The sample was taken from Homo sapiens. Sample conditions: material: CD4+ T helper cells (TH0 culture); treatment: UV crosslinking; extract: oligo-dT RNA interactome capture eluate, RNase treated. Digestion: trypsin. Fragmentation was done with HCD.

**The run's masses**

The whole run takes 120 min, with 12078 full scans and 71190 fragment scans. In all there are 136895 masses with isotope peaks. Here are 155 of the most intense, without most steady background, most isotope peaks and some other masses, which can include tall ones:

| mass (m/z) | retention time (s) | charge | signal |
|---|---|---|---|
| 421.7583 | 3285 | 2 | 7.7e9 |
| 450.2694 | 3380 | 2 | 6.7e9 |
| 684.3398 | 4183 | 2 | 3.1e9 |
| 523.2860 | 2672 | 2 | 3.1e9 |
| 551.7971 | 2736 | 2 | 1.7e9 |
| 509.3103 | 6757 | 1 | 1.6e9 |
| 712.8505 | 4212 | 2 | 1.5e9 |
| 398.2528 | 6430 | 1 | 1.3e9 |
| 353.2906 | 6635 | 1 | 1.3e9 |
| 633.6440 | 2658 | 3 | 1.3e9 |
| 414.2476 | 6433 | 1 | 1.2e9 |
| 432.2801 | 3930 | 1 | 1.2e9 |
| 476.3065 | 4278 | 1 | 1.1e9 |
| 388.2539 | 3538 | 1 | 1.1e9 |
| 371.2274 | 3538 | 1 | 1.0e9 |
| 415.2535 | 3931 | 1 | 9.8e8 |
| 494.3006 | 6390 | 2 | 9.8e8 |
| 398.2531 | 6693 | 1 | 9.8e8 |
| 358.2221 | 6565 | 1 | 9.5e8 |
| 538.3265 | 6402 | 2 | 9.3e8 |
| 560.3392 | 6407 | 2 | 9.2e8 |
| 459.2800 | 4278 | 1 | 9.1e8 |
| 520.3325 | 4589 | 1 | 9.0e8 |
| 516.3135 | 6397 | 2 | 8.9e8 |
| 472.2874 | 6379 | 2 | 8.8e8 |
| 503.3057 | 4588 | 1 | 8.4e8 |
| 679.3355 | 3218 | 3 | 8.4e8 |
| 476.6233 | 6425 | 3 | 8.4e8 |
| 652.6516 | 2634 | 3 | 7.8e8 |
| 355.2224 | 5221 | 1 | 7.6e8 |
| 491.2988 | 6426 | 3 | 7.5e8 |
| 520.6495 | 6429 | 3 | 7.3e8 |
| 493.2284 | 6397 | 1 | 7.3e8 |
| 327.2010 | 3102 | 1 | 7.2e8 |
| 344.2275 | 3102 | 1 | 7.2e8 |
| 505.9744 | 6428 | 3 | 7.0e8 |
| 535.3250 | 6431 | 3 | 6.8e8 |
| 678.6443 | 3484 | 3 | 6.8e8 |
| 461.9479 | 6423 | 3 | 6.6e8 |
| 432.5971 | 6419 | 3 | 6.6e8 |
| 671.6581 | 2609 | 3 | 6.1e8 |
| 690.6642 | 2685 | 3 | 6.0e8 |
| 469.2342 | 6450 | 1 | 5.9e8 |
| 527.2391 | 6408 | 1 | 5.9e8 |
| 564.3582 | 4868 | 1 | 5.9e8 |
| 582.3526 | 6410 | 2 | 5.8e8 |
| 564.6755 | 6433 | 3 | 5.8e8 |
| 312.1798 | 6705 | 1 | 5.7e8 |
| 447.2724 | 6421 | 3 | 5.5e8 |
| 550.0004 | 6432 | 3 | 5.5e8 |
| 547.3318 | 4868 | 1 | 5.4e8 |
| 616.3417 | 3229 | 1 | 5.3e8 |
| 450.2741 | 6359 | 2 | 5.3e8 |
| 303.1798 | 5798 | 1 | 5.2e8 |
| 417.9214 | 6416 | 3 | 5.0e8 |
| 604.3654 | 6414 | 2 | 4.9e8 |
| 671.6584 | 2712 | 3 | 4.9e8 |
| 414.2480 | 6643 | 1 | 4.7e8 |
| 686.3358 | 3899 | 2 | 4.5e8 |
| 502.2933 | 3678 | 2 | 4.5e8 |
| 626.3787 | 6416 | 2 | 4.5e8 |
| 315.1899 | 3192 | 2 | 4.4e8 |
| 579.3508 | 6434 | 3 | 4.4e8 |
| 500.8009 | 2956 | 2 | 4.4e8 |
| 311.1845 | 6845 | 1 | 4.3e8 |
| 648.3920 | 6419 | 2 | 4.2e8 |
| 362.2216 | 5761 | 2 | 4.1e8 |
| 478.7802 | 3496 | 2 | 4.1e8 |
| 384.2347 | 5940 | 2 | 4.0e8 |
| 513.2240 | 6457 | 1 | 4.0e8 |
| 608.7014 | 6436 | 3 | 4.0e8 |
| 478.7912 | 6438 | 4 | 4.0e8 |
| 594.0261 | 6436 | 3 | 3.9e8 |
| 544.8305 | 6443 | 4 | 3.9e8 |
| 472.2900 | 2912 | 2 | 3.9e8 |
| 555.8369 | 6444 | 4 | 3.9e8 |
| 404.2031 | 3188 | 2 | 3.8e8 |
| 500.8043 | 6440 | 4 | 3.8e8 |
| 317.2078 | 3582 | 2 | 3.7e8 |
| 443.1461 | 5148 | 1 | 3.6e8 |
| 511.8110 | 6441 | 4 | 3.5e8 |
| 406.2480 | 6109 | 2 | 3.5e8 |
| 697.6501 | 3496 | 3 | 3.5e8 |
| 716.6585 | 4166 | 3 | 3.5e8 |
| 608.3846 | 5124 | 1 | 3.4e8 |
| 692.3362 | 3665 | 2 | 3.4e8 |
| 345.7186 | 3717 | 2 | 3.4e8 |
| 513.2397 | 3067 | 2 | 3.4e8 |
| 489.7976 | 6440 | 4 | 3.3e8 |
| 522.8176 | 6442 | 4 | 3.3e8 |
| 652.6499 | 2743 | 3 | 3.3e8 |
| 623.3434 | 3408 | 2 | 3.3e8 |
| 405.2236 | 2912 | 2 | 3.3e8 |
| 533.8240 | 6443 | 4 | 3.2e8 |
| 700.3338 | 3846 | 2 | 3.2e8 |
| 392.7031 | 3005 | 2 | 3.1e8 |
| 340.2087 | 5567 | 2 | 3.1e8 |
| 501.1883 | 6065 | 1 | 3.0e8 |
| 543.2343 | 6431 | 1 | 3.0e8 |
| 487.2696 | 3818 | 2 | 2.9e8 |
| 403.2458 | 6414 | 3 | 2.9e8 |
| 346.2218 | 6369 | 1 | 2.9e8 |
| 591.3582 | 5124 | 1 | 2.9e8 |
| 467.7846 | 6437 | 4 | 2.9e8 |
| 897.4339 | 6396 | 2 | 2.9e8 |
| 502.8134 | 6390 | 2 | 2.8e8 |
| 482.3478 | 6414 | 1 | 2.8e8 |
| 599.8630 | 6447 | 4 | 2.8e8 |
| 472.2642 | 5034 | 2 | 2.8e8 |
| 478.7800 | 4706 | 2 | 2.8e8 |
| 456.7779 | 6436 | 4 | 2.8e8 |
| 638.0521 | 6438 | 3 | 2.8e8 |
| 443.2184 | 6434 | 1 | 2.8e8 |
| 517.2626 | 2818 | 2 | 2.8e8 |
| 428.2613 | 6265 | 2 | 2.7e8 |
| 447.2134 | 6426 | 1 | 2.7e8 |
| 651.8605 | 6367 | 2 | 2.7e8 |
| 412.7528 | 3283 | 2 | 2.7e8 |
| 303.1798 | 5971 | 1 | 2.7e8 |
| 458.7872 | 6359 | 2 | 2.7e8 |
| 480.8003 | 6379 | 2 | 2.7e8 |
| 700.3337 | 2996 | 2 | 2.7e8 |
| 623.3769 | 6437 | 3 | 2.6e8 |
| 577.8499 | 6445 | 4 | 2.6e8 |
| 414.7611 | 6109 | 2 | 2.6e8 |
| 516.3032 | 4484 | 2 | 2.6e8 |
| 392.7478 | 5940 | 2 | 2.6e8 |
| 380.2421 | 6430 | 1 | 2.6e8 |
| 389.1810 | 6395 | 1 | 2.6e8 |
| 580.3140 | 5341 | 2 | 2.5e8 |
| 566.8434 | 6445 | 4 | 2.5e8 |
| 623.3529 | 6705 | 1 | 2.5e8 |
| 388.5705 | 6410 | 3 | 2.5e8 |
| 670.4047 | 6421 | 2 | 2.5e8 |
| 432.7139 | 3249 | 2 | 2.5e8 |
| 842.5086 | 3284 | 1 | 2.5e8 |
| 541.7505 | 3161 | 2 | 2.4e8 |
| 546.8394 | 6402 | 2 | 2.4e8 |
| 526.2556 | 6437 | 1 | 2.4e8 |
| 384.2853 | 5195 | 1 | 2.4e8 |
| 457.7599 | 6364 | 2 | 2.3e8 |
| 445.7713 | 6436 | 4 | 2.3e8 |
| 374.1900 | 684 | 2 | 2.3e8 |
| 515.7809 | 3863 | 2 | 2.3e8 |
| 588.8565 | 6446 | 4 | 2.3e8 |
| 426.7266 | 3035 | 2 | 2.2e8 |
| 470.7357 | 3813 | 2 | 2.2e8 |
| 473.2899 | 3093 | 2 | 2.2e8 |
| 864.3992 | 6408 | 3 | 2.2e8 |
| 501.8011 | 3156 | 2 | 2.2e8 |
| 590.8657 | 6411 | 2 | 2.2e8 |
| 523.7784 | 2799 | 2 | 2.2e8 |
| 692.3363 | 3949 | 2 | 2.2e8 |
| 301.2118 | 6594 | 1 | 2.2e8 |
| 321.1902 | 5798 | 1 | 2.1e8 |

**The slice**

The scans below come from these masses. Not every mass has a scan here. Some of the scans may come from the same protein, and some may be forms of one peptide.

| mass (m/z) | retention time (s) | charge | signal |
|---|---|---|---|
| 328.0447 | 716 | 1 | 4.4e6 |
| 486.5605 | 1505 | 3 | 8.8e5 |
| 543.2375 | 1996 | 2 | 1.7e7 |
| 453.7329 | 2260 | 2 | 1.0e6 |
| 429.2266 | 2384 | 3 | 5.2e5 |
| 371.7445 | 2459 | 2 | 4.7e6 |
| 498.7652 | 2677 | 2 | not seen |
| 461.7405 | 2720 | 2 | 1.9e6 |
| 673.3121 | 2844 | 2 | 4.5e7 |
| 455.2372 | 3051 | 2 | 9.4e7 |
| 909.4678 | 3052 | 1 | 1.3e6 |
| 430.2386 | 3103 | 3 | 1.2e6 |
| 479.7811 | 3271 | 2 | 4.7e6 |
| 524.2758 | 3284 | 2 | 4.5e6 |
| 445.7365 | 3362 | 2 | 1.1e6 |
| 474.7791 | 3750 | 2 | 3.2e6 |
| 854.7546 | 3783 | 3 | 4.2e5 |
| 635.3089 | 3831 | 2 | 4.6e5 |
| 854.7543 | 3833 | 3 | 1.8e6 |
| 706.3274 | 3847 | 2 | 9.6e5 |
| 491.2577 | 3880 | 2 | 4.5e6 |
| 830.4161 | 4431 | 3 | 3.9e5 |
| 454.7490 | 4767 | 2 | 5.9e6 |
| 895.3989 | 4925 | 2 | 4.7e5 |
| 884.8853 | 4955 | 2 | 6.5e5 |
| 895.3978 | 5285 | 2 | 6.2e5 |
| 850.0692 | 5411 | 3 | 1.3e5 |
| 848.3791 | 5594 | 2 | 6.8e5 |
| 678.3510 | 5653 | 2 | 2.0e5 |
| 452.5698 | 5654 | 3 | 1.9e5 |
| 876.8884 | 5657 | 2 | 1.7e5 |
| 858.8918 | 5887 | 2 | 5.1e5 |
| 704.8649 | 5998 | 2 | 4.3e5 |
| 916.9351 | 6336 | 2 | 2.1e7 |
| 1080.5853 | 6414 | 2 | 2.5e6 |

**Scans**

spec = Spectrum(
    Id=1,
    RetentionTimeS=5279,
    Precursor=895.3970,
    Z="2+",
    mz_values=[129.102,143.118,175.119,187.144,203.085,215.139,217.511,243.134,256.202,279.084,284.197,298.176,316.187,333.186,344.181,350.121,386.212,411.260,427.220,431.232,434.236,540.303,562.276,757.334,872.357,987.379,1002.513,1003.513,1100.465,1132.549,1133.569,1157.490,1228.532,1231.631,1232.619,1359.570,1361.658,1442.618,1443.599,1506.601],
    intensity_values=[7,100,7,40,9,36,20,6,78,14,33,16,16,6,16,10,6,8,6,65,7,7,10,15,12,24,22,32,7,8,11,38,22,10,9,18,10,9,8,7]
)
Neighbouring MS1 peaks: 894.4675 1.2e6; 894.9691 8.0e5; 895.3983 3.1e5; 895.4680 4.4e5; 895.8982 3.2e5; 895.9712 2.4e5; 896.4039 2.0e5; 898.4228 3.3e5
Top hit: [Carbamidomethyl]-LLM[Oxidation]MAGIDDC[Carbamidomethyl]YTSAR
Match confidence: 0.70
Source protein: Small ribosomal subunit protein uS5 (RPS2, P15880), if the peptide is right
Assignments: 175.119 is y1+; 333.186 is y3+; 434.236 is y4+; 757.334 is y6+; 872.357 is y7+; 987.379 is y8+; 1100.465 is y9+; 1157.490 is y10+; 1228.532 is y11+; 1359.570 is y12+; 1506.601 is y13+; 284.197 is b2+; 431.232 is b3+; 562.276 is b4+; 143.118 is a1+; 256.202 is a2+; 203.085 is int. MA; 279.084 is int. M[Oxidation]M; 350.121 is int. M[Oxidation]MA

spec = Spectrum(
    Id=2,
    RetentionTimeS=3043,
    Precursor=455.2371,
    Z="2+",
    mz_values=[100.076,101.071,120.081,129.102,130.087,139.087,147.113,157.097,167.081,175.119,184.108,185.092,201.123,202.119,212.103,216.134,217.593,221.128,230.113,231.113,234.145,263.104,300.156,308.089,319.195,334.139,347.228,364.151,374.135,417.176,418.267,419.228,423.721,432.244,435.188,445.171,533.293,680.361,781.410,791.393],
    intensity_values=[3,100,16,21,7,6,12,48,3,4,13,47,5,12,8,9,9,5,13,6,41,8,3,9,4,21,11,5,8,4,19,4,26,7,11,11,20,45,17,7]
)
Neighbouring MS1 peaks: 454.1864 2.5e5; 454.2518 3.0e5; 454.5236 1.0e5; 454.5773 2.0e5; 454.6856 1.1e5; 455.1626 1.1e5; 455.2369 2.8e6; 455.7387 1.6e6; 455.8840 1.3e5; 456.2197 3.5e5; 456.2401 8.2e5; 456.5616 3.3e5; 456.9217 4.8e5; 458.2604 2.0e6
Top hit: [Carbamidomethyl]-ATFDAISK
Match confidence: 0.85
Source protein: Small ribosomal subunit protein uS5 (RPS2, P15880)
Assignments: 147.113 is y1+; 234.145 is y2+; 347.228 is y3+; 418.267 is y4+; 533.293 is y5+; 680.361 is y6+; 781.410 is y7+; 230.113 is b2+; 129.102 is y1-H2O+; 130.087 is y1-NH3+; 216.134 is y2-H2O+; 201.123 is y4-NH3++; 212.103 is b2-H2O+; 101.071 is a1+; 202.119 is a2+; 263.104 is int. FD; 300.156 is int. DAI; 334.139 is int. FDA; 364.151 is int. TFD; 435.188 is int. TFDA; 120.081 is imm(F)

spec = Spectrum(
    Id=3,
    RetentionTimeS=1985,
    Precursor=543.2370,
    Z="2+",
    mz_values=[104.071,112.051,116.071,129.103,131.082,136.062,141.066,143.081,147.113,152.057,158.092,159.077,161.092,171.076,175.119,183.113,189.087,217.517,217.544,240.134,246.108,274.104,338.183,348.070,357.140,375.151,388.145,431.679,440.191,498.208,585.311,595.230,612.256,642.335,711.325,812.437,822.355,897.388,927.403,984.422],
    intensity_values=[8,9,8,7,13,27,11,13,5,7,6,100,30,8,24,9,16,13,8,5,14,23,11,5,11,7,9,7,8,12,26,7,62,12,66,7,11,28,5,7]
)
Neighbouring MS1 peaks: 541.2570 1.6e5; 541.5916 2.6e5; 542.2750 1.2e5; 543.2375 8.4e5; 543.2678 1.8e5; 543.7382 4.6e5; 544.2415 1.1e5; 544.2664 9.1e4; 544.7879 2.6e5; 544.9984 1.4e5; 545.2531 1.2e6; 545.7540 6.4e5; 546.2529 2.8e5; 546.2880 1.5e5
Top hit: TSE[Carbamidomethyl]VNC[Carbamidomethyl]YR
Match confidence: 0.50
Runners-up: [Carbamidomethyl]-TSEVNC[Carbamidomethyl]YR (prob. 0.20)
Source protein: CCHC-type zinc finger nucleic acid binding protein (CNBP, P62633), if the peptide is right
Assignments under the best match: 175.119 is y1+; 338.183 is y2+; 498.208 is y3+; 612.256 is y4+; 711.325 is y5+; 897.388 is y6+; 984.422 is y7+; 189.087 is b2+; 375.151 is b3+; 158.092 is y1-NH3+; 595.230 is y4-NH3+; 440.191 is y6-H2O++; 171.076 is b2-H2O+; 357.140 is b3-H2O+; 161.092 is a2+; 246.108 is int. SE[Carbamidomethyl]-CO; 274.104 is int. SE[Carbamidomethyl]

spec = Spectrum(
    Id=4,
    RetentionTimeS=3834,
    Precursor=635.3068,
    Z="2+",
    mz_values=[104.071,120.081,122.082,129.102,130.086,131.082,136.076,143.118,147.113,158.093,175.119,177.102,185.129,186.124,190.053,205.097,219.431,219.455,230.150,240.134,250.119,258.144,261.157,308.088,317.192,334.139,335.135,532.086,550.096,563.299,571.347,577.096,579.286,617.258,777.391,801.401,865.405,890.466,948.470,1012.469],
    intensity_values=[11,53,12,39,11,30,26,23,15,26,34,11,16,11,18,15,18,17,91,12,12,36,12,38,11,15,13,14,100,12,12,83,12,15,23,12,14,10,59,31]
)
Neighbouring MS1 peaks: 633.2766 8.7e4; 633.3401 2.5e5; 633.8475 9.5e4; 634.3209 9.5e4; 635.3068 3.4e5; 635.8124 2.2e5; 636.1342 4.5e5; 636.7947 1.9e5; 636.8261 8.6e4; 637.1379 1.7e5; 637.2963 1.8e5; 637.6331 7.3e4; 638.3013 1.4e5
Top hit: [Carbamidomethyl]-TVFC[Carbamidomethyl]M[Oxidation]QLAAR
Match confidence: 0.30
Source protein: RNA-binding protein 39 (RBM39, Q14498) (or a close relative), if the peptide is right
Assignments: 175.119 is y1+; 317.192 is y3+; 865.405 is y7+; 1012.469 is y8+; 258.144 is b2+; 158.093 is y1-NH3+; 801.401 is y7-CH4SO+; 948.470 is y8-CH4SO+; 240.134 is b2-H2O+; 131.082 is a1+; 230.150 is a2+; 120.081 is imm(F)

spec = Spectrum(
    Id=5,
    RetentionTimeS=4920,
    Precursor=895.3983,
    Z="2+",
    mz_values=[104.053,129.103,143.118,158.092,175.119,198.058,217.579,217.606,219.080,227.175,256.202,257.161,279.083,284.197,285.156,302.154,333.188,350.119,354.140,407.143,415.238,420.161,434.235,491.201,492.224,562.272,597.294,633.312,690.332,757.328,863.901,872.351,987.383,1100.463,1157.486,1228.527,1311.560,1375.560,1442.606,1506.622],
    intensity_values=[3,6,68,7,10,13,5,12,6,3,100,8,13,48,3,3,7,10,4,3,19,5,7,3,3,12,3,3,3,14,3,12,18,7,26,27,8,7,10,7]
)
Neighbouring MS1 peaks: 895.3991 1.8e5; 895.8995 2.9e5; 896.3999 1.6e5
Top hit: [Carbamidomethyl]-LLMM[Oxidation]AGIDDC[Carbamidomethyl]YTSAR
Match confidence: 0.70
Source protein: Small ribosomal subunit protein uS5 (RPS2, P15880), if the peptide is right
Assignments: 175.119 is y1+; 333.188 is y3+; 434.235 is y4+; 597.294 is y5+; 757.328 is y6+; 872.351 is y7+; 987.383 is y8+; 1100.463 is y9+; 1157.486 is y10+; 1228.527 is y11+; 1375.560 is y12+; 284.197 is b2+; 415.238 is b3+; 562.272 is b4+; 633.312 is b5+; 690.332 is b6+; 158.092 is y1-NH3+; 1311.560 is y12-CH4SO+; 1442.606 is y13-CH4SO+; 143.118 is a1+; 256.202 is a2+; 219.080 is int. M[Oxidation]A; 279.083 is int. MM[Oxidation]; 350.119 is int. MM[Oxidation]A; 407.143 is int. MM[Oxidation]AG; 104.053 is imm(M)

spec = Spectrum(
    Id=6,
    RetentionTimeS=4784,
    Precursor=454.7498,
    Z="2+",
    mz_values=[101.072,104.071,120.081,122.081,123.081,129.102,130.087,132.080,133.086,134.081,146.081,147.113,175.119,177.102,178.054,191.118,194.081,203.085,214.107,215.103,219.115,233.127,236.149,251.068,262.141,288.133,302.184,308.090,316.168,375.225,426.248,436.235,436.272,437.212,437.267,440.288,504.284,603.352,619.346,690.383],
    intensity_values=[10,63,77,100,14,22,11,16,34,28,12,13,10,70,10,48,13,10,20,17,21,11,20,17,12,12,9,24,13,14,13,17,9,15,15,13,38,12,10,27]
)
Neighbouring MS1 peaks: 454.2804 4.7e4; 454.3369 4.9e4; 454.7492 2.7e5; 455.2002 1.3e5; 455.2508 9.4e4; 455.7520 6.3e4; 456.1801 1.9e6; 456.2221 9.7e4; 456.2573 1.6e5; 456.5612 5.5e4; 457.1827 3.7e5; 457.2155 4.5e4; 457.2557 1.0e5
Top hit: AFAMIIDK
Match confidence: 0.99
Source protein: Poly(rC)-binding protein 1 (PCBP1, Q15365) (or a close relative)
Assignments: 147.113 is y1+; 262.141 is y2+; 375.225 is y3+; 619.346 is y5+; 690.383 is y6+; 219.115 is b2+; 129.102 is y1-H2O+; 130.087 is y1-NH3+; 191.118 is a2+; 316.168 is int. AMI; 120.081 is imm(F)

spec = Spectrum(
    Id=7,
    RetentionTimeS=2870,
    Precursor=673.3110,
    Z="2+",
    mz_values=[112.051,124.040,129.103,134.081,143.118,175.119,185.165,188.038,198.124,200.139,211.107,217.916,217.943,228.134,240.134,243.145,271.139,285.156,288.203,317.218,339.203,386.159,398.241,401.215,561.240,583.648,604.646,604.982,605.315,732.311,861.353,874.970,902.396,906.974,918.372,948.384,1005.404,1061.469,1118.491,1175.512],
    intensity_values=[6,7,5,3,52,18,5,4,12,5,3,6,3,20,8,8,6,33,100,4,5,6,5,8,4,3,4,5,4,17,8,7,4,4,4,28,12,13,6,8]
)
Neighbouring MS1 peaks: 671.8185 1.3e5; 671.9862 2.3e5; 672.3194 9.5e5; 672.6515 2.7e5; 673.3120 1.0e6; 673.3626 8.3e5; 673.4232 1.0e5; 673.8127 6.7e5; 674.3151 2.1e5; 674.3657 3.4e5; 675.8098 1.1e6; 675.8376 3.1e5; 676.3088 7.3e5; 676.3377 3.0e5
Top hit: no reliable match

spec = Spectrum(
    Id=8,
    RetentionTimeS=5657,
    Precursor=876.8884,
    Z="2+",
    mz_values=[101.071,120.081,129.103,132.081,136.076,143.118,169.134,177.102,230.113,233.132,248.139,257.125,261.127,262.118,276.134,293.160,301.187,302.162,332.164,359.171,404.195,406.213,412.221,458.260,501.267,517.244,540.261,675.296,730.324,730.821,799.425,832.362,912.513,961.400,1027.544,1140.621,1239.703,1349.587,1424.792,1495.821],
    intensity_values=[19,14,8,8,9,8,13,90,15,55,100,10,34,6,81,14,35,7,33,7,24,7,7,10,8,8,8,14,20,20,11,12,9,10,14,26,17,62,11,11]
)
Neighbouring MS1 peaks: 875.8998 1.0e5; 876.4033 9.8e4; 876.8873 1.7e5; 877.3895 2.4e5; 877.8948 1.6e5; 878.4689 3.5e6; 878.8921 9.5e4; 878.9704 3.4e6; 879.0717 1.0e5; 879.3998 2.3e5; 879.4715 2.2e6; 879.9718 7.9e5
Top hit: [Carbamidomethyl]-FAQPGSFEYEYAMR
Match confidence: 0.40
Source protein: Non-POU domain-containing octamer-binding protein (NONO, Q15233), if the peptide is right
Assignments: 540.261 is y4+; 832.362 is y6+; 961.400 is y7+; 1349.587 is y11+; 675.296 is y11++; 276.134 is b2+; 404.195 is b3+; 730.324 is y12-H2O++; 730.821 is y12-NH3++; 177.102 is a1+; 248.139 is a2+; 101.071 is imm(Q); 120.081 is imm(F); 136.076 is imm(Y)

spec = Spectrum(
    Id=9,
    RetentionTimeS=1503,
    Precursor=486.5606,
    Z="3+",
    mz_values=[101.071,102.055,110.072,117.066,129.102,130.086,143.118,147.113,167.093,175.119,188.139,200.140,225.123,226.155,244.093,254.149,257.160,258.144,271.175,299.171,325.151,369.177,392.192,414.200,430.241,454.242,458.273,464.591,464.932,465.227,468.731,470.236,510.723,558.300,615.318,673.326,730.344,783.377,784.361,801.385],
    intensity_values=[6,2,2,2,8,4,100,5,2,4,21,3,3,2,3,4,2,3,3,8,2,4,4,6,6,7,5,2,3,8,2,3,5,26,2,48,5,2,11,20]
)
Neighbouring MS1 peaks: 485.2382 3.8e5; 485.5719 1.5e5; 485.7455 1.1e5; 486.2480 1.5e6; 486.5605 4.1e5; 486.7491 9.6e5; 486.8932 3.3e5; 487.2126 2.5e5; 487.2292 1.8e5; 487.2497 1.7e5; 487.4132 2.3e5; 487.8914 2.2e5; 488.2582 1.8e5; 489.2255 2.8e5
Top hit: M[Oxidation]EELH[Carbamidomethyl]NQEVQK
Match confidence: 0.25
Runners-up: M[Oxidation]EELHNQE[Carbamidomethyl]VQK (prob. 0.10)
Source protein: Non-POU domain-containing octamer-binding protein (NONO, Q15233), if the peptide is right
Assignments under the best match: 147.113 is y1+; 470.236 is y7++; 129.102 is y1-H2O+; 130.086 is y1-NH3+; 257.160 is y2-H2O+; 258.144 is y2-NH3+; 465.227 is precursor-CH4SO+++; 101.071 is imm(Q); 102.055 is imm(E); 110.072 is imm(H)

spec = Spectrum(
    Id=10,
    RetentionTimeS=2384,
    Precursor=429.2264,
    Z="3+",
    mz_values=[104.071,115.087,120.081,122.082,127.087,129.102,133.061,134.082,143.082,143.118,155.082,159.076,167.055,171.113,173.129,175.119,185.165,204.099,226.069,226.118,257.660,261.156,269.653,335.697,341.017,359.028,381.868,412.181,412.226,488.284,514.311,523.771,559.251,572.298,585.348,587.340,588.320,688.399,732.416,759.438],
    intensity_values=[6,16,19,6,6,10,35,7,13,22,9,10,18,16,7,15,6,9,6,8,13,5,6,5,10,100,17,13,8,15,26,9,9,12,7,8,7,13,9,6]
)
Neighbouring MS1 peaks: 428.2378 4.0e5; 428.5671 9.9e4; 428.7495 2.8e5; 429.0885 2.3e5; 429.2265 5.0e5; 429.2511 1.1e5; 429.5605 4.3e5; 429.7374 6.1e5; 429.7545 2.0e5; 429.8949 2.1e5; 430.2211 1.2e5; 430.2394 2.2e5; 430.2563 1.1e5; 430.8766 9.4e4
Top hit: AAPGAE[Carbamidomethyl]FAPNKR
Match confidence: 0.70
Source protein: Non-POU domain-containing octamer-binding protein (NONO, Q15233), if the peptide is right
Assignments: 175.119 is y1+; 514.311 is y4+; 257.660 is y4++; 585.348 is y5+; 732.416 is y6+; 523.771 is y9++; 572.298 is y10++; 381.868 is y10+++; 143.082 is b2+; 115.087 is a2+; 226.118 is int. APG; 412.181 is int. PGAE[Carbamidomethyl]; 559.251 is int. PGAE[Carbamidomethyl]F; 120.081 is imm(F)

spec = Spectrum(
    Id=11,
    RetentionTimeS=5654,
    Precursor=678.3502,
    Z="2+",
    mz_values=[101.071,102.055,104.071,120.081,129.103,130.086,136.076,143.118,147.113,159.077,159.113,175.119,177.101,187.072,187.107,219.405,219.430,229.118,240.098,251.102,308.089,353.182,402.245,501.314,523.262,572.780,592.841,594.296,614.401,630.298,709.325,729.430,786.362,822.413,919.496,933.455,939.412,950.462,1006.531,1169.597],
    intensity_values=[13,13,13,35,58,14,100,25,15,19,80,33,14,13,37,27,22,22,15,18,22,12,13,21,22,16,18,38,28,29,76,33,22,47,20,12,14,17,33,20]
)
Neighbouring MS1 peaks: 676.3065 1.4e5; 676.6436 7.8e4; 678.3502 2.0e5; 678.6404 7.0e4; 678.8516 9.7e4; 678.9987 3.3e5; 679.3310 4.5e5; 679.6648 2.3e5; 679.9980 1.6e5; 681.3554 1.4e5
Top hit: SVYSW[Trp->Kynurenin]DIVVQR
Match confidence: 0.90
Source protein: Eukaryotic translation initiation factor 3 subunit D (EIF3D, O15371)
Assignments: 175.119 is y1+; 402.245 is y3+; 501.314 is y4+; 614.401 is y5+; 729.430 is y6+; 919.496 is y7+; 1006.531 is y8+; 1169.597 is y9+; 187.107 is b2+; 159.113 is a2+; 101.071 is imm(Q); 136.076 is imm(Y)

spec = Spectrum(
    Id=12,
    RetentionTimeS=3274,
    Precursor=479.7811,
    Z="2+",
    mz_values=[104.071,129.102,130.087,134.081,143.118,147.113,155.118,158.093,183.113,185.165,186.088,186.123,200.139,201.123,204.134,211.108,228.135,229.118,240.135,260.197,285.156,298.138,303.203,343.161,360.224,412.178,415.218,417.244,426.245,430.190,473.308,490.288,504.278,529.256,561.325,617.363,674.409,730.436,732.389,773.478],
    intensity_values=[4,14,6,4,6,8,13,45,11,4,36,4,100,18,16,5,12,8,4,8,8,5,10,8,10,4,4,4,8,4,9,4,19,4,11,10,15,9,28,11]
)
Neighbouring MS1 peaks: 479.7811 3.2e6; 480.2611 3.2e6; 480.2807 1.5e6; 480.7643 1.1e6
Top hit: [Carbamidomethyl]-GAVIATELK
Match confidence: 0.70
Source protein: Eukaryotic translation initiation factor 3 subunit D (EIF3D, O15371), if the peptide is right
Assignments: 147.113 is y1+; 260.197 is y2+; 490.288 is y4+; 561.325 is y5+; 674.409 is y6+; 773.478 is y7+; 186.088 is b2+; 285.156 is b3+; 129.102 is y1-H2O+; 130.087 is y1-NH3+; 158.093 is a2+; 415.218 is int. IATE

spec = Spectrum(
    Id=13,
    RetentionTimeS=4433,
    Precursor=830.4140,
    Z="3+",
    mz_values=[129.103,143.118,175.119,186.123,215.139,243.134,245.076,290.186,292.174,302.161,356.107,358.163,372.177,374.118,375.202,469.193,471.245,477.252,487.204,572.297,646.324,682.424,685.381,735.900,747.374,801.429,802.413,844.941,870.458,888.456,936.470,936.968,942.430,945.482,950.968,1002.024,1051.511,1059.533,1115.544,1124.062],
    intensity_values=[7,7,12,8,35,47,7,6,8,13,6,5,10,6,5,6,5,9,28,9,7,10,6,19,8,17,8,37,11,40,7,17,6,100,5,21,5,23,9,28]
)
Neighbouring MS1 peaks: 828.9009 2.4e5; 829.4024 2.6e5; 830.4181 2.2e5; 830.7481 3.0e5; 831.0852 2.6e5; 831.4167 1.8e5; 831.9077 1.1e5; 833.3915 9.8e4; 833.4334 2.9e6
Top hit: LEEDINSSMTNSTAASRPPVTLR
Match confidence: 0.99
Source protein: Poly(rC)-binding protein 1 (PCBP1, Q15365)
Assignments: 175.119 is y1+; 682.424 is y6+; 685.381 is y13++; 735.900 is y14++; 801.429 is y15++; 844.941 is y16++; 888.456 is y17++; 945.482 is y18++; 1002.024 is y19++; 1059.533 is y20++; 1124.062 is y21++; 243.134 is b2+; 372.177 is b3+; 487.204 is b4+; 186.123 is y3-H2O++; 936.470 is y18-H2O++; 936.968 is y18-NH3++; 1115.544 is y21-NH3++; 469.193 is b4-H2O+; 215.139 is a2+; 245.076 is int. ED; 356.107 is int. EED-H2O; 358.163 is int. EDI; 374.118 is int. EED

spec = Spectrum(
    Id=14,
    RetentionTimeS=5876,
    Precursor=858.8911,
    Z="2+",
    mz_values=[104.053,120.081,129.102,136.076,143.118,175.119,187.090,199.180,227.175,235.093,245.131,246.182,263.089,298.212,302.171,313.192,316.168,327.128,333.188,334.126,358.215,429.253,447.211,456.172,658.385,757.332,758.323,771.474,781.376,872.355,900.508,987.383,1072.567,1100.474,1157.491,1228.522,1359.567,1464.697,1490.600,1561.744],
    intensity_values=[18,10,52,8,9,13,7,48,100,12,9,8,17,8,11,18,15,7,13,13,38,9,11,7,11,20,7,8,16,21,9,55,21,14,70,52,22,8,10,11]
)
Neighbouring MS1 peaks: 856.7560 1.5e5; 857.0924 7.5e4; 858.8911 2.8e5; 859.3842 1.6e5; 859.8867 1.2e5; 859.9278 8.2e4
Top hit: LLMMAGIDDC[Carbamidomethyl]YTSAR
Match confidence: 0.99
Source protein: Small ribosomal subunit protein uS5 (RPS2, P15880)
Assignments: 175.119 is y1+; 333.188 is y3+; 757.332 is y6+; 872.355 is y7+; 987.383 is y8+; 1100.474 is y9+; 1157.491 is y10+; 1228.522 is y11+; 1359.567 is y12+; 1490.600 is y13+; 227.175 is b2+; 358.215 is b3+; 199.180 is a2+; 235.093 is int. MM-CO; 245.131 is int. LM; 263.089 is int. MM; 334.126 is int. MMA; 447.211 is int. LMMA; 104.053 is imm(M); 136.076 is imm(Y)

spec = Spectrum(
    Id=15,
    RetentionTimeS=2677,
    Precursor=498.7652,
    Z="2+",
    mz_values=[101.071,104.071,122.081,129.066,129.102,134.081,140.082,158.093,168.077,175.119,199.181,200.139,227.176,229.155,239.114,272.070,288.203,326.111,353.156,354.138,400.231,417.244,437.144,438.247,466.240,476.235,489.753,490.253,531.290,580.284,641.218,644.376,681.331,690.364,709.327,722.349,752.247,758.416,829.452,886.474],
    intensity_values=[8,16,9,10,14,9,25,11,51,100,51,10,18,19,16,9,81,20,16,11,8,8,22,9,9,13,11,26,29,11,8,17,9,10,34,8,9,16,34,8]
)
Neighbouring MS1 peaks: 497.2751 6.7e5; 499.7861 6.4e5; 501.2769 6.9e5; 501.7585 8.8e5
Top hit: none found

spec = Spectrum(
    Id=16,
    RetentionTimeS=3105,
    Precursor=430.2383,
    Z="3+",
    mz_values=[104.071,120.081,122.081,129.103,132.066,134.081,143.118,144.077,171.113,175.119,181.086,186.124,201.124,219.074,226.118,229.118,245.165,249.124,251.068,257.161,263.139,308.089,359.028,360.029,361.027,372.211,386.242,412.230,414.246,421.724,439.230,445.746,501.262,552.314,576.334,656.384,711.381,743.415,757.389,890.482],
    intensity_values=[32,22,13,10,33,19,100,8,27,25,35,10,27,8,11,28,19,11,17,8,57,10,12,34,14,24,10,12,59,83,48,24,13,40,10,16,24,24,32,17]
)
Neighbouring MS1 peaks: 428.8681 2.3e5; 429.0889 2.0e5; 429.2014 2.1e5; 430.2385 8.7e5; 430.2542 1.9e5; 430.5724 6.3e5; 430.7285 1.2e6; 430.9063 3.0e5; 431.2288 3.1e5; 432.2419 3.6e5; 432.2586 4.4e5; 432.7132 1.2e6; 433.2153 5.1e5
Top hit: GIVEFSGK[Carbamidomethyl]PAAR
Match confidence: 0.75
Source protein: Non-POU domain-containing octamer-binding protein (NONO, Q15233), if the peptide is right
Assignments: 175.119 is y1+; 414.246 is y4+; 656.384 is y6+; 743.415 is y7+; 372.211 is y7++; 890.482 is y8+; 445.746 is y8++; 171.113 is b2+; 501.262 is y9-H2O++; 143.118 is a2+; 120.081 is imm(F)

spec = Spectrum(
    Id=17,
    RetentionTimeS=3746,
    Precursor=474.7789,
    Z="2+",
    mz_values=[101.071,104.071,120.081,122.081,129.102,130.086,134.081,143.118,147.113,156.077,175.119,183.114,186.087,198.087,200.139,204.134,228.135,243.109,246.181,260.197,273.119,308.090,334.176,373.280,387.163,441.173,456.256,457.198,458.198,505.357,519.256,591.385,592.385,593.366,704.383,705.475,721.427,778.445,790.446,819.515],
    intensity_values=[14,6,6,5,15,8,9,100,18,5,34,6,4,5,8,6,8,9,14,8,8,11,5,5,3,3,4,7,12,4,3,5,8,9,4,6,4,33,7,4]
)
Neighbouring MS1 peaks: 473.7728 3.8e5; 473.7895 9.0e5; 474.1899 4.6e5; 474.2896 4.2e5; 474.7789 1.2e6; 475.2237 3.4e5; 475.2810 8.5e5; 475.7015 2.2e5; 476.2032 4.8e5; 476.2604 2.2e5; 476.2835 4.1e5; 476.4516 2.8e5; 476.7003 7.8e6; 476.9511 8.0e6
Top hit: [Carbamidomethyl]-IGQGYLIK
Match confidence: 0.85
Source protein: Large ribosomal subunit protein uL3 (RPL3, P39023)
Assignments: 147.113 is y1+; 260.197 is y2+; 373.280 is y3+; 593.366 is y5+; 721.427 is y6+; 778.445 is y7+; 228.135 is b2+; 129.102 is y1-H2O+; 130.086 is y1-NH3+; 143.118 is a1+; 200.139 is a2+; 186.087 is int. GQ; 243.109 is int. GQG; 334.176 is int. GYL; 101.071 is imm(Q)

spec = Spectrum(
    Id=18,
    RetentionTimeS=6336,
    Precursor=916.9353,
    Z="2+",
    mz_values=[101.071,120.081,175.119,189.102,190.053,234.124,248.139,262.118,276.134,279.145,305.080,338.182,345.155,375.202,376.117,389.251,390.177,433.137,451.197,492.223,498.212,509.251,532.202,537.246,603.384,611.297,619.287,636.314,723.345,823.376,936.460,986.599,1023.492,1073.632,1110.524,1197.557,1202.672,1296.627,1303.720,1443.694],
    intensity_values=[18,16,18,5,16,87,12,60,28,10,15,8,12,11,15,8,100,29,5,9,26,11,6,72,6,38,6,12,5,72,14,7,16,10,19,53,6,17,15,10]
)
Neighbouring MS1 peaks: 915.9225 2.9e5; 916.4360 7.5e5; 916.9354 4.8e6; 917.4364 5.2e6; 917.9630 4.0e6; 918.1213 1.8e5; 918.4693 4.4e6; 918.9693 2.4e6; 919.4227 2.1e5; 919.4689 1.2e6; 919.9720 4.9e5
Top hit: [Carbamidomethyl]-GFQFVSSSLPDIC[Carbamidomethyl]YR
Match confidence: 0.75
Source protein: CCHC-type zinc finger nucleic acid binding protein (CNBP, P62633), if the peptide is right
Assignments: 175.119 is y1+; 338.182 is y2+; 498.212 is y3+; 611.297 is y4+; 823.376 is y6+; 936.460 is y7+; 1023.492 is y8+; 1110.524 is y9+; 1197.557 is y10+; 1296.627 is y11+; 1443.694 is y12+; 262.118 is b2+; 390.177 is b3+; 537.246 is b4+; 636.314 is b5+; 723.345 is b6+; 619.287 is b5-NH3+; 234.124 is a2+; 509.251 is a4+; 248.139 is int. FQ-CO; 276.134 is int. FQ; 375.202 is int. QFV; 101.071 is imm(Q); 120.081 is imm(F)

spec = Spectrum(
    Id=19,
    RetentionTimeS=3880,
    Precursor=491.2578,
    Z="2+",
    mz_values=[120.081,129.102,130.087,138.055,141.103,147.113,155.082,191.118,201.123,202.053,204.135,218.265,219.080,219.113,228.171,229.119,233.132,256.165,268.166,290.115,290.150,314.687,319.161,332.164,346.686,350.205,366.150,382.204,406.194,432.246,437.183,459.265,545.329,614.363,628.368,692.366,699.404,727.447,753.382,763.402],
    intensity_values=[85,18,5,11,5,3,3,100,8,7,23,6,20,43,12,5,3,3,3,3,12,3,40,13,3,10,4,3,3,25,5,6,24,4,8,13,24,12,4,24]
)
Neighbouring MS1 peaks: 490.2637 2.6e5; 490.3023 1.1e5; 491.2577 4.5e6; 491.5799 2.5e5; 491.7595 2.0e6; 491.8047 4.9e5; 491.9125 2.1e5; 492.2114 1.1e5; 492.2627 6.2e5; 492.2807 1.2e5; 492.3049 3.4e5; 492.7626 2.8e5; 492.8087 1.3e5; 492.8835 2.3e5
Relative to scan 6, this peptide measures about 73.02 Da heavier. Recurring here: that scan's b2+ and y1+. Moved by the same mass: that scan's y5+ to 692.366, y6+ to 763.402.
Top hit: AFAM[Oxidation]IID[Carbamidomethyl]K
Match confidence: 0.75
Source protein: Poly(rC)-binding protein 1 (PCBP1, Q15365) (or a close relative), if the peptide is right
Assignments: 147.113 is y1+; 319.161 is y2+; 432.246 is y3+; 545.329 is y4+; 692.366 is y5+; 346.686 is y5++; 763.402 is y6+; 382.204 is y6++; 219.113 is b2+; 290.150 is b3+; 437.183 is b4+; 129.102 is y1-H2O+; 130.087 is y1-NH3+; 628.368 is y5-CH4SO+; 314.687 is y5-CH4SO++; 699.404 is y6-CH4SO+; 350.205 is y6-CH4SO++; 191.118 is a2+; 219.080 is int. AM[Oxidation]; 332.164 is int. AM[Oxidation]I; 366.150 is int. FAM[Oxidation]; 120.081 is imm(F)

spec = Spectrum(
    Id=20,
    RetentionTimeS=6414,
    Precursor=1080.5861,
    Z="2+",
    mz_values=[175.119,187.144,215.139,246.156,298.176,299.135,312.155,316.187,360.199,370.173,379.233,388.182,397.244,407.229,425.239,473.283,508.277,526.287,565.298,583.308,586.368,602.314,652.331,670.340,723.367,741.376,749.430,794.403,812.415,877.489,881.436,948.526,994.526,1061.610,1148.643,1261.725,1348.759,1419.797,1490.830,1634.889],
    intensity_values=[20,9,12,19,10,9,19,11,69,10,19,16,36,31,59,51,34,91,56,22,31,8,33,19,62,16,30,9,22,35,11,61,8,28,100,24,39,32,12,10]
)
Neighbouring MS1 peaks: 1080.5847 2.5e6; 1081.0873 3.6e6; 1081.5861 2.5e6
Top hit: [Gln->pyro-Glu]-QVTITGSAASISLAQYLINAR
Match confidence: 0.99
Source protein: Poly(rC)-binding protein 1 (PCBP1, Q15365)
Assignments: 175.119 is y1+; 246.156 is y2+; 360.199 is y3+; 473.283 is y4+; 586.368 is y5+; 749.430 is y6+; 877.489 is y7+; 948.526 is y8+; 1061.610 is y9+; 1148.643 is y10+; 1261.725 is y11+; 1348.759 is y12+; 1419.797 is y13+; 1490.830 is y14+; 1634.889 is y16+; 312.155 is b3+; 425.239 is b4+; 526.287 is b5+; 583.308 is b6+; 670.340 is b7+; 741.376 is b8+; 812.415 is b9+; 407.229 is b4-H2O+; 508.277 is b5-H2O+; 565.298 is b6-H2O+; 652.331 is b7-H2O+; 723.367 is b8-H2O+; 794.403 is b9-H2O+; 881.436 is b10-H2O+; 994.526 is b11-H2O+; 397.244 is a4+; 187.144 is int. TI-CO; 215.139 is int. TI; 298.176 is int. TIT-H2O; 316.187 is int. TIT

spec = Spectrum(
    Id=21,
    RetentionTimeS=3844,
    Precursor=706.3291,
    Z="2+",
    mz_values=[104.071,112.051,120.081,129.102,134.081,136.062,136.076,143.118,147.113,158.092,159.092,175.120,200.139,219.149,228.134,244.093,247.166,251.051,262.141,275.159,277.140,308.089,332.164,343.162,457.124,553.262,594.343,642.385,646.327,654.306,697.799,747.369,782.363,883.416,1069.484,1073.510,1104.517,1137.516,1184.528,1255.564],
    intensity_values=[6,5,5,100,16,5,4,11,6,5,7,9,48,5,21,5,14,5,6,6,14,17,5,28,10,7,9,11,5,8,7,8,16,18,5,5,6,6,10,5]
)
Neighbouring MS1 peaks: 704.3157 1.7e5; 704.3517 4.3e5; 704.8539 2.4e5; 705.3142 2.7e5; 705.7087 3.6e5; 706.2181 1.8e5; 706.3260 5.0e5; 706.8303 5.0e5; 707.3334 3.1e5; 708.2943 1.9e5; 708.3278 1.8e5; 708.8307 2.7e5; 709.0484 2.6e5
Top hit: [Carbamidomethyl]-VADWTGATYQDK
Match confidence: 0.85
Source protein: Eukaryotic translation initiation factor 3 subunit D (EIF3D, O15371)
Assignments: 147.113 is y1+; 262.141 is y2+; 553.262 is y4+; 654.306 is y5+; 782.363 is y7+; 883.416 is y8+; 1069.484 is y9+; 1184.528 is y10+; 1255.564 is y11+; 228.134 is b2+; 343.162 is b3+; 129.102 is a1+; 200.139 is a2+; 244.093 is int. QD; 136.076 is imm(Y); 159.092 is imm(W)

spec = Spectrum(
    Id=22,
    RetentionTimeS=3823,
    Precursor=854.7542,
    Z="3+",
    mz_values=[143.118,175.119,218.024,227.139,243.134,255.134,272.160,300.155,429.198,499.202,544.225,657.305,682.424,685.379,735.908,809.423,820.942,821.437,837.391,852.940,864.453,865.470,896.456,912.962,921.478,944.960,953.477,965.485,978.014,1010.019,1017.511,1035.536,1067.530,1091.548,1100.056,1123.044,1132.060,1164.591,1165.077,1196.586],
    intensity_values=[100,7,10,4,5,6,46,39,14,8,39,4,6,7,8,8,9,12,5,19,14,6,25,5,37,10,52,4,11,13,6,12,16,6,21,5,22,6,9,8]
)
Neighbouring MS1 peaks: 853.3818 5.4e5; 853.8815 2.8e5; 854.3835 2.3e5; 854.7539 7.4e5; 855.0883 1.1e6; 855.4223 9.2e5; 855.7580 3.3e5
Compared with scan 13, this peptide measures about 73.02 Da heavier. Recurring here: that scan's y1+, y6+, y13++ and y14++.
Top hit: [Carbamidomethyl]-LEEDINSSM[Oxidation]TNSTAASRPPVTLR
Match confidence: 0.80
Runners-up: LE[Carbamidomethyl]EDINSSM[Oxidation]TNSTAASRPPVTLR (prob. 0.10)
Source protein: Poly(rC)-binding protein 1 (PCBP1, Q15365)
Assignments under the best match: 175.119 is y1+; 682.424 is y6+; 685.379 is y13++; 735.908 is y14++; 809.423 is y15++; 852.940 is y16++; 896.456 is y17++; 953.477 is y18++; 1010.019 is y19++; 1067.530 is y20++; 1132.060 is y21++; 1196.586 is y22++; 300.155 is b2+; 429.198 is b3+; 544.225 is b4+; 657.305 is b5+; 820.942 is y16-CH4SO++; 864.453 is y17-CH4SO++; 921.478 is y18-CH4SO++; 944.960 is y18-NH3++; 978.014 is y19-CH4SO++; 1035.536 is y20-CH4SO++; 1100.056 is y21-CH4SO++; 1123.044 is y21-H2O++; 143.118 is a1+; 272.160 is a2+; 821.437 is y16-CH4SO++ 13C

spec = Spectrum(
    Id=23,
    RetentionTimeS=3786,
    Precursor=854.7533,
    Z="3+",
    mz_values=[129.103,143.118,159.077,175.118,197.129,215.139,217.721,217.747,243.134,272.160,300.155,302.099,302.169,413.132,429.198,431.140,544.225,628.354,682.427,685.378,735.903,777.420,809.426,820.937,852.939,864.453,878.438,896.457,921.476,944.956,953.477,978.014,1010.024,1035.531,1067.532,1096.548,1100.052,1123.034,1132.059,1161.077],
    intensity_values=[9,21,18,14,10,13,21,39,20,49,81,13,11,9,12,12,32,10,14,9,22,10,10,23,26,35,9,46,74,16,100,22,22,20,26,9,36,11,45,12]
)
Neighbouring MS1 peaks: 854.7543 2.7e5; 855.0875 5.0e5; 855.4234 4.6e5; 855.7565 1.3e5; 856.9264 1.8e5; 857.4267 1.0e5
Top hit: LE[Carbamidomethyl]EDINSSM[Oxidation]TNSTAASRPPVTLR
Match confidence: 0.40
Runners-up: [Carbamidomethyl]-LEEDINSSM[Oxidation]TNSTAASRPPVTLR (prob. 0.35)
Source protein: Poly(rC)-binding protein 1 (PCBP1, Q15365), if the peptide is right
Assignments under the best match: 175.118 is y1+; 682.427 is y6+; 628.354 is y12++; 685.378 is y13++; 735.903 is y14++; 809.426 is y15++; 852.939 is y16++; 896.457 is y17++; 953.477 is y18++; 1010.024 is y19++; 1067.532 is y20++; 1132.059 is y21++; 300.155 is b2+; 429.198 is b3+; 544.225 is b4+; 777.420 is y15-CH4SO++; 820.937 is y16-CH4SO++; 864.453 is y17-CH4SO++; 921.476 is y18-CH4SO++; 944.956 is y18-NH3++; 978.014 is y19-CH4SO++; 1035.531 is y20-CH4SO++; 1100.052 is y21-CH4SO++; 1123.034 is y21-H2O++; 272.160 is a2+; 159.077 is int. AS; 197.129 is int. PV; 215.139 is int. TL; 413.132 is int. E[Carbamidomethyl]ED-H2O; 431.140 is int. E[Carbamidomethyl]ED

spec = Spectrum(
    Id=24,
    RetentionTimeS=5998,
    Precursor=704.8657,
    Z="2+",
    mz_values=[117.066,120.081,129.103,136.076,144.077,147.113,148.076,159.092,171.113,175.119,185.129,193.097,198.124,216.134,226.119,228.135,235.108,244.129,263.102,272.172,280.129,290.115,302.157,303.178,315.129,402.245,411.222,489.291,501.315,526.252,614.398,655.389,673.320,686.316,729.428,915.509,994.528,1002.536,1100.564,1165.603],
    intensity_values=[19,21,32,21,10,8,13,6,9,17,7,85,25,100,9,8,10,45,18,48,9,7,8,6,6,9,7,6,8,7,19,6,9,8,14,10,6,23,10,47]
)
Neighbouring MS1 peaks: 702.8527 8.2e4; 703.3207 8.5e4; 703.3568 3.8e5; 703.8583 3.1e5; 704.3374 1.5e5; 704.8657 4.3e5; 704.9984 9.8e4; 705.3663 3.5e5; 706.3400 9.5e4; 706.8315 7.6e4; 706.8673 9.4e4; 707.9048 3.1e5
Compared with scan 11, the neutral mass is about 53.03 Da heavier. Recurring here: scan 11's y1+, y3+, y4+, y5+ and y6+.
Top hit: [Carbamidomethyl]-SVYSWDIVVQR
Match confidence: 0.60
Source protein: Eukaryotic translation initiation factor 3 subunit D (EIF3D, O15371), if the peptide is right
Assignments: 175.119 is y1+; 303.178 is y2+; 402.245 is y3+; 501.315 is y4+; 614.398 is y5+; 729.428 is y6+; 915.509 is y7+; 1002.536 is y8+; 1165.603 is y9+; 244.129 is b2+; 226.119 is b2-H2O+; 117.066 is a1+; 216.134 is a2+; 228.135 is int. VQ; 136.076 is imm(Y); 159.092 is imm(W)

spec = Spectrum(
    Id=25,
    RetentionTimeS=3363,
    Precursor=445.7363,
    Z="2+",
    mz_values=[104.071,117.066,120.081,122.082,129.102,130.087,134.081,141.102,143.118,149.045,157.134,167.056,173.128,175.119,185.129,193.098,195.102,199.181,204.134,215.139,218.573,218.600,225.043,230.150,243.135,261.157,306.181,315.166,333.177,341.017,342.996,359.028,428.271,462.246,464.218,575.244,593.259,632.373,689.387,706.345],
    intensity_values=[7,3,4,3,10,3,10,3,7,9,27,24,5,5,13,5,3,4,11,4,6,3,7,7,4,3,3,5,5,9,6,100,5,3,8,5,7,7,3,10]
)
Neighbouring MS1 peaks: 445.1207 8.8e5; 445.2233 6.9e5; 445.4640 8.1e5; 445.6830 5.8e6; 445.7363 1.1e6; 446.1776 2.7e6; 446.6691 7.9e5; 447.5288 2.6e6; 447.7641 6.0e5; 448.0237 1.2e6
Top hit: ALIEME[Carbamidomethyl]K
Match confidence: 0.75
Source protein: Non-POU domain-containing octamer-binding protein (NONO, Q15233), if the peptide is right
Assignments: 333.177 is y2+; 464.218 is y3+; 593.259 is y4+; 706.345 is y5+; 185.129 is b2+; 129.102 is y1-H2O+; 130.087 is y1-NH3+; 315.166 is y2-H2O+; 575.244 is y4-H2O+; 157.134 is a2+

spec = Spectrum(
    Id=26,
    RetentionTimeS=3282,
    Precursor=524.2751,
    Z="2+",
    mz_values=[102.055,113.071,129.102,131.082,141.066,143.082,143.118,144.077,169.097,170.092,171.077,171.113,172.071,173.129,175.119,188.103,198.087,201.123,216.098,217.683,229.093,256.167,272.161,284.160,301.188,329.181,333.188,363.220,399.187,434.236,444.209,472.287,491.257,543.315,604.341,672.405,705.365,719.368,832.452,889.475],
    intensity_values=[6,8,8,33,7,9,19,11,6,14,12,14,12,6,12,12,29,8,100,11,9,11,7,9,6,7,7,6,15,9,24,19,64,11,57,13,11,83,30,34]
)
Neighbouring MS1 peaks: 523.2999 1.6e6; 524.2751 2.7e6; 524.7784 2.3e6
Top hit: [Carbamidomethyl]-TGIDLGTTGR
Match confidence: 0.90
Source protein: RNA-binding protein 39 (RBM39, Q14498)
Assignments: 175.119 is y1+; 333.188 is y3+; 434.236 is y4+; 491.257 is y5+; 604.341 is y6+; 719.368 is y7+; 832.452 is y8+; 889.475 is y9+; 216.098 is b2+; 329.181 is b3+; 444.209 is b4+; 198.087 is b2-H2O+; 131.082 is a1+; 188.103 is a2+; 301.188 is a3+; 143.118 is int. GI-CO; 171.113 is int. GI; 272.161 is int. LGT

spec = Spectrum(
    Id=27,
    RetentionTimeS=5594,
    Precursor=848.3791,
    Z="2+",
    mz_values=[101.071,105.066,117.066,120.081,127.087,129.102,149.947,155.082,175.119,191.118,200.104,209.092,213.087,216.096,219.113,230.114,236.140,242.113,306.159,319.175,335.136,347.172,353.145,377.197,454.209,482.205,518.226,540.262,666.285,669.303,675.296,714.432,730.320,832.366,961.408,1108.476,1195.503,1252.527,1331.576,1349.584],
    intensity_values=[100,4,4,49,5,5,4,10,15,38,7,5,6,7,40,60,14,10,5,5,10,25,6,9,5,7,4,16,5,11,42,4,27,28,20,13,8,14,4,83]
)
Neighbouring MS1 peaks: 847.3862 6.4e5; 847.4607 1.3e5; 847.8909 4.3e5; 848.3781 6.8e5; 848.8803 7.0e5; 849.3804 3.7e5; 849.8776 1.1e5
Top hit: FAQPGSFEYEYAMR
Match confidence: 0.99
Source protein: Non-POU domain-containing octamer-binding protein (NONO, Q15233)
Assignments: 175.119 is y1+; 306.159 is y2+; 377.197 is y3+; 540.262 is y4+; 669.303 is y5+; 832.366 is y6+; 961.408 is y7+; 1108.476 is y8+; 1195.503 is y9+; 1252.527 is y10+; 1349.584 is y11+; 675.296 is y11++; 219.113 is b2+; 347.172 is b3+; 1331.576 is y11-H2O+; 666.285 is y11-H2O++; 730.320 is y12-H2O++; 191.118 is a2+; 319.175 is a3+; 127.087 is int. PG-CO; 155.082 is int. PG; 200.104 is int. AQ; 242.113 is int. PGS; 518.226 is int. PGSFE; 101.071 is imm(Q); 120.081 is imm(F)

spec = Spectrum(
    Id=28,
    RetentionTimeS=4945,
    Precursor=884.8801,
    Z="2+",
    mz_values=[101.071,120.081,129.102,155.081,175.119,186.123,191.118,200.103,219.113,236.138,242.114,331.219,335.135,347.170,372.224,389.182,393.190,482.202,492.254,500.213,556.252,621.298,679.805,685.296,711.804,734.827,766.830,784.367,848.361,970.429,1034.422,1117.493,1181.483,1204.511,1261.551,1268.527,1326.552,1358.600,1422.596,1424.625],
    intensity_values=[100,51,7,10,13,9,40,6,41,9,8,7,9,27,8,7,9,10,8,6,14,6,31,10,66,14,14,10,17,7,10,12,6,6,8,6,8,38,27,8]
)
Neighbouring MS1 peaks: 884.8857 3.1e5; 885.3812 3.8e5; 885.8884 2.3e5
Against scan 27, this peptide measures about 73.00 Da heavier. The peaks in common include scan 27's b2+, b3+ and y1+. Shifted by that mass, divided by the ion's charge: scan 27's y7+ to 1034.422, y8+ to 1181.483, y9+ to 1268.527, y11+ to 1422.596, y11++ to 711.804.
Top hit: FAQPGSFE[Carbamidomethyl]YEYAM[Oxidation]R
Match confidence: 0.90
Source protein: Non-POU domain-containing octamer-binding protein (NONO, Q15233)
Assignments: 175.119 is y1+; 393.190 is y3+; 556.252 is y4+; 685.296 is y5+; 848.361 is y6+; 1034.422 is y7+; 1181.483 is y8+; 1268.527 is y9+; 1422.596 is y11+; 711.804 is y11++; 219.113 is b2+; 347.170 is b3+; 492.254 is y4-CH4SO+; 621.298 is y5-CH4SO+; 970.429 is y7-CH4SO+; 1117.493 is y8-CH4SO+; 1261.551 is y10-CH4SO+; 1358.600 is y11-CH4SO+; 679.805 is y11-CH4SO++; 766.830 is y12-H2O++; 191.118 is a2+; 155.081 is int. PG; 200.103 is int. AQ; 242.114 is int. PGS; 389.182 is int. PGSF; 101.071 is imm(Q); 120.081 is imm(F)

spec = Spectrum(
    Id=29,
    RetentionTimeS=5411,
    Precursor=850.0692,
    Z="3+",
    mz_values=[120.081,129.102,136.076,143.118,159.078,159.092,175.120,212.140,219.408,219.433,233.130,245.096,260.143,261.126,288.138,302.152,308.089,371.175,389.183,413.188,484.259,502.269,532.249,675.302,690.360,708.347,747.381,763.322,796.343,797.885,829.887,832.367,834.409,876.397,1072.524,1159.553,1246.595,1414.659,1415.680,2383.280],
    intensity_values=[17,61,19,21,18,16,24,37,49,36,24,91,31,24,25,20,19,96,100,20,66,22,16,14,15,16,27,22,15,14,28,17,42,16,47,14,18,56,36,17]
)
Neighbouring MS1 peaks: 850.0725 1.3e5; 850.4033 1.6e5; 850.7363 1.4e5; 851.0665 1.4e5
Top hit: [Carbamidomethyl]-VMTIPYQPM[Oxidation]PASSPVIC[Carbamidomethyl]AGGQDR
Match confidence: 0.70
Source protein: Poly(rC)-binding protein 1 (PCBP1, Q15365), if the peptide is right
Assignments: 175.120 is y1+; 532.249 is y5+; 763.322 is y7+; 876.397 is y8+; 1072.524 is y10+; 1159.553 is y11+; 1246.595 is y12+; 1414.659 is y14+; 829.887 is y16++; 288.138 is b2+; 389.183 is b3+; 502.269 is b4+; 797.885 is y16-CH4SO++; 371.175 is b3-H2O+; 484.259 is b4-H2O+; 129.102 is a1+; 260.143 is a2+; 159.078 is int. AS; 233.130 is int. PY-CO; 245.096 is int. PM[Oxidation]; 261.126 is int. PY; 413.188 is int. PM[Oxidation]PA; 136.076 is imm(Y)

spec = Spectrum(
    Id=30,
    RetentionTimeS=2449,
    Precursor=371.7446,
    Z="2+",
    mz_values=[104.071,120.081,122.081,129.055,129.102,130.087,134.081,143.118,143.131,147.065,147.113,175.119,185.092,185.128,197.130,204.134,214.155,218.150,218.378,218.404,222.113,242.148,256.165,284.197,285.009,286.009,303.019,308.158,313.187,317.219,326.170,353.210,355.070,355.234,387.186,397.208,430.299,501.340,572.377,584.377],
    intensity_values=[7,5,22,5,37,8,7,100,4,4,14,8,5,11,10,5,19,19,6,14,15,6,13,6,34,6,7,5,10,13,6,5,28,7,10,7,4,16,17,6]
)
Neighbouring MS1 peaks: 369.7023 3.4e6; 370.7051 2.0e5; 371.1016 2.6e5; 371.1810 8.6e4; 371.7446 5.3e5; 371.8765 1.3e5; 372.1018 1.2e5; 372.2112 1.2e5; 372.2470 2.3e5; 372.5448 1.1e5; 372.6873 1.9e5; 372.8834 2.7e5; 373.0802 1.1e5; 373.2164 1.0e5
Top hit: [Carbamidomethyl]-LAAIVAK
Match confidence: 0.85
Source protein: Large ribosomal subunit protein uL13 (RPL13A, P40429)
Assignments: 147.113 is y1+; 218.150 is y2+; 317.219 is y3+; 430.299 is y4+; 501.340 is y5+; 572.377 is y6+; 242.148 is b2+; 313.187 is b3+; 129.102 is y1-H2O+; 130.087 is y1-NH3+; 143.118 is a1+; 214.155 is a2+; 185.128 is int. AI; 256.165 is int. AAI; 284.197 is int. AIV; 355.234 is int. AAIV

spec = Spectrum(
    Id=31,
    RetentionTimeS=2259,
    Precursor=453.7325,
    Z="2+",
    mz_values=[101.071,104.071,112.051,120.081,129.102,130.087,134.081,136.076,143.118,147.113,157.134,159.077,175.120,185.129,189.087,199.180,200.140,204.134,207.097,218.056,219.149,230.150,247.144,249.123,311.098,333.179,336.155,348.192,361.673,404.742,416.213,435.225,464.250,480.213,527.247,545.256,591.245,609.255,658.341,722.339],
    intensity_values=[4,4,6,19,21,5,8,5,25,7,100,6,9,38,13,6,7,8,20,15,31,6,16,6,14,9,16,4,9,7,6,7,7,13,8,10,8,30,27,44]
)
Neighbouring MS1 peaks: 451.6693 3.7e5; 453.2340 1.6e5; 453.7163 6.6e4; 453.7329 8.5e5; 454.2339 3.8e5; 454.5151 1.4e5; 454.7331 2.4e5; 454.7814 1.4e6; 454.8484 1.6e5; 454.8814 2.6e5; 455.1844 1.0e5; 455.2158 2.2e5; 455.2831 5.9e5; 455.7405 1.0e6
Top hit: ALIEM[Oxidation]E[Carbamidomethyl]K
Match confidence: 0.75
Source protein: Non-POU domain-containing octamer-binding protein (NONO, Q15233), if the peptide is right
Assignments: 147.113 is y1+; 333.179 is y2+; 480.213 is y3+; 609.255 is y4+; 722.339 is y5+; 361.673 is y5++; 185.129 is b2+; 129.102 is y1-H2O+; 130.087 is y1-NH3+; 416.213 is y3-CH4SO+; 545.256 is y4-CH4SO+; 591.245 is y4-H2O+; 658.341 is y5-CH4SO+; 157.134 is a2+

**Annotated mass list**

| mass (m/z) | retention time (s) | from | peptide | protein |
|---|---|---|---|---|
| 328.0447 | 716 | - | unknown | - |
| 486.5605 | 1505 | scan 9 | M[Oxidation]EELH[Carbamidomethyl]NQEVQK (only a guess) | NONO, if the peptide is right |
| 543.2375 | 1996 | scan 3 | TSE[Carbamidomethyl]VNC[Carbamidomethyl]YR (uncertain) | CNBP, if the peptide is right |
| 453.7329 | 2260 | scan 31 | ALIEM[Oxidation]E[Carbamidomethyl]K (uncertain) | NONO, if the peptide is right |
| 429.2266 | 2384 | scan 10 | AAPGAE[Carbamidomethyl]FAPNKR (uncertain) | NONO, if the peptide is right |
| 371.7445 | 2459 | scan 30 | [Carbamidomethyl]-LAAIVAK | RPL13A |
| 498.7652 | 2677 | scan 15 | unknown | - |
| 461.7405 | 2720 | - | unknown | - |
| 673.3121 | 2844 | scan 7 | unknown | - |
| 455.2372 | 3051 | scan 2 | [Carbamidomethyl]-ATFDAISK | RPS2 |
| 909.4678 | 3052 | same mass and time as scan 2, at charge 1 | [Carbamidomethyl]-ATFDAISK | RPS2 |
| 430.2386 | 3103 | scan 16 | GIVEFSGK[Carbamidomethyl]PAAR (uncertain) | NONO, if the peptide is right |
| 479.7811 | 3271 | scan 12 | [Carbamidomethyl]-GAVIATELK (uncertain) | EIF3D, if the peptide is right |
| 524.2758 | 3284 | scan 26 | [Carbamidomethyl]-TGIDLGTTGR | RBM39 |
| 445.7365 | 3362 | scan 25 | ALIEME[Carbamidomethyl]K (uncertain) | NONO, if the peptide is right |
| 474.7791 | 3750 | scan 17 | [Carbamidomethyl]-IGQGYLIK | RPL3 |
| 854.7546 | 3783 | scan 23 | LE[Carbamidomethyl]EDINSSM[Oxidation]TNSTAASRPPVTLR (only a guess) | PCBP1, if the peptide is right |
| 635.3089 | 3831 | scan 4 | [Carbamidomethyl]-TVFC[Carbamidomethyl]M[Oxidation]QLAAR (only a guess) | RBM39 (or a close relative), if the peptide is right |
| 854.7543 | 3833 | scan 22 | [Carbamidomethyl]-LEEDINSSM[Oxidation]TNSTAASRPPVTLR (site uncertain) | PCBP1 |
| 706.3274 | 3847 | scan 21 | [Carbamidomethyl]-VADWTGATYQDK | EIF3D |
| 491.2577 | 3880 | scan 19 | AFAM[Oxidation]IID[Carbamidomethyl]K (uncertain) | PCBP1 (or a close relative), if the peptide is right |
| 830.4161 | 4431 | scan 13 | LEEDINSSMTNSTAASRPPVTLR | PCBP1 |
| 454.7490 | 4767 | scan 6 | AFAMIIDK | PCBP1 (or a close relative) |
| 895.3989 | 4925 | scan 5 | [Carbamidomethyl]-LLMM[Oxidation]AGIDDC[Carbamidomethyl]YTSAR (uncertain) | RPS2, if the peptide is right |
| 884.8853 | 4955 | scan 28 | FAQPGSFE[Carbamidomethyl]YEYAM[Oxidation]R | NONO |
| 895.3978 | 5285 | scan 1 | [Carbamidomethyl]-LLM[Oxidation]MAGIDDC[Carbamidomethyl]YTSAR (uncertain) | RPS2, if the peptide is right |
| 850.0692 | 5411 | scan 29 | [Carbamidomethyl]-VMTIPYQPM[Oxidation]PASSPVIC[Carbamidomethyl]AGGQDR (uncertain) | PCBP1, if the peptide is right |
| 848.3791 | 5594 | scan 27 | FAQPGSFEYEYAMR | NONO |
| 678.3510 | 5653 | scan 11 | SVYSW[Trp->Kynurenin]DIVVQR | EIF3D |
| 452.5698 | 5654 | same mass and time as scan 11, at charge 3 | SVYSW[Trp->Kynurenin]DIVVQR | EIF3D |
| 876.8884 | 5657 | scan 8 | [Carbamidomethyl]-FAQPGSFEYEYAMR (only a guess) | NONO, if the peptide is right |
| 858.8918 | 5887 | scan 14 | LLMMAGIDDC[Carbamidomethyl]YTSAR | RPS2 |
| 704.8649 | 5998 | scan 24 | [Carbamidomethyl]-SVYSWDIVVQR (uncertain) | EIF3D, if the peptide is right |
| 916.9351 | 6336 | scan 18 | [Carbamidomethyl]-GFQFVSSSLPDIC[Carbamidomethyl]YR (uncertain) | CNBP, if the peptide is right |
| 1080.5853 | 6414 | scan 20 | [Gln->pyro-Glu]-QVTITGSAASISLAQYLINAR | PCBP1 |

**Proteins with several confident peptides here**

- Scans 2 and 14: 2 peptides of Small ribosomal subunit protein uS5 (RPS2, P15880). These scans cover residues 213-227 and 239-246 of its 293 residues. Scans 1 and 5 may belong here too.
- Scans 6, 13, 20 and 22: 3 peptides of Poly(rC)-binding protein 1 (PCBP1, Q15365). These scans cover residues 71-101 and 326-346 of its 356 residues. 1 of the peptides could also come from a close relative. Scans 19, 23 and 29 may belong here too.
- Scans 11 and 21: 2 peptides of Eukaryotic translation initiation factor 3 subunit D (EIF3D, O15371). These scans cover residues 42-53 and 261-271 of its 548 residues. Scans 12 and 24 may belong here too.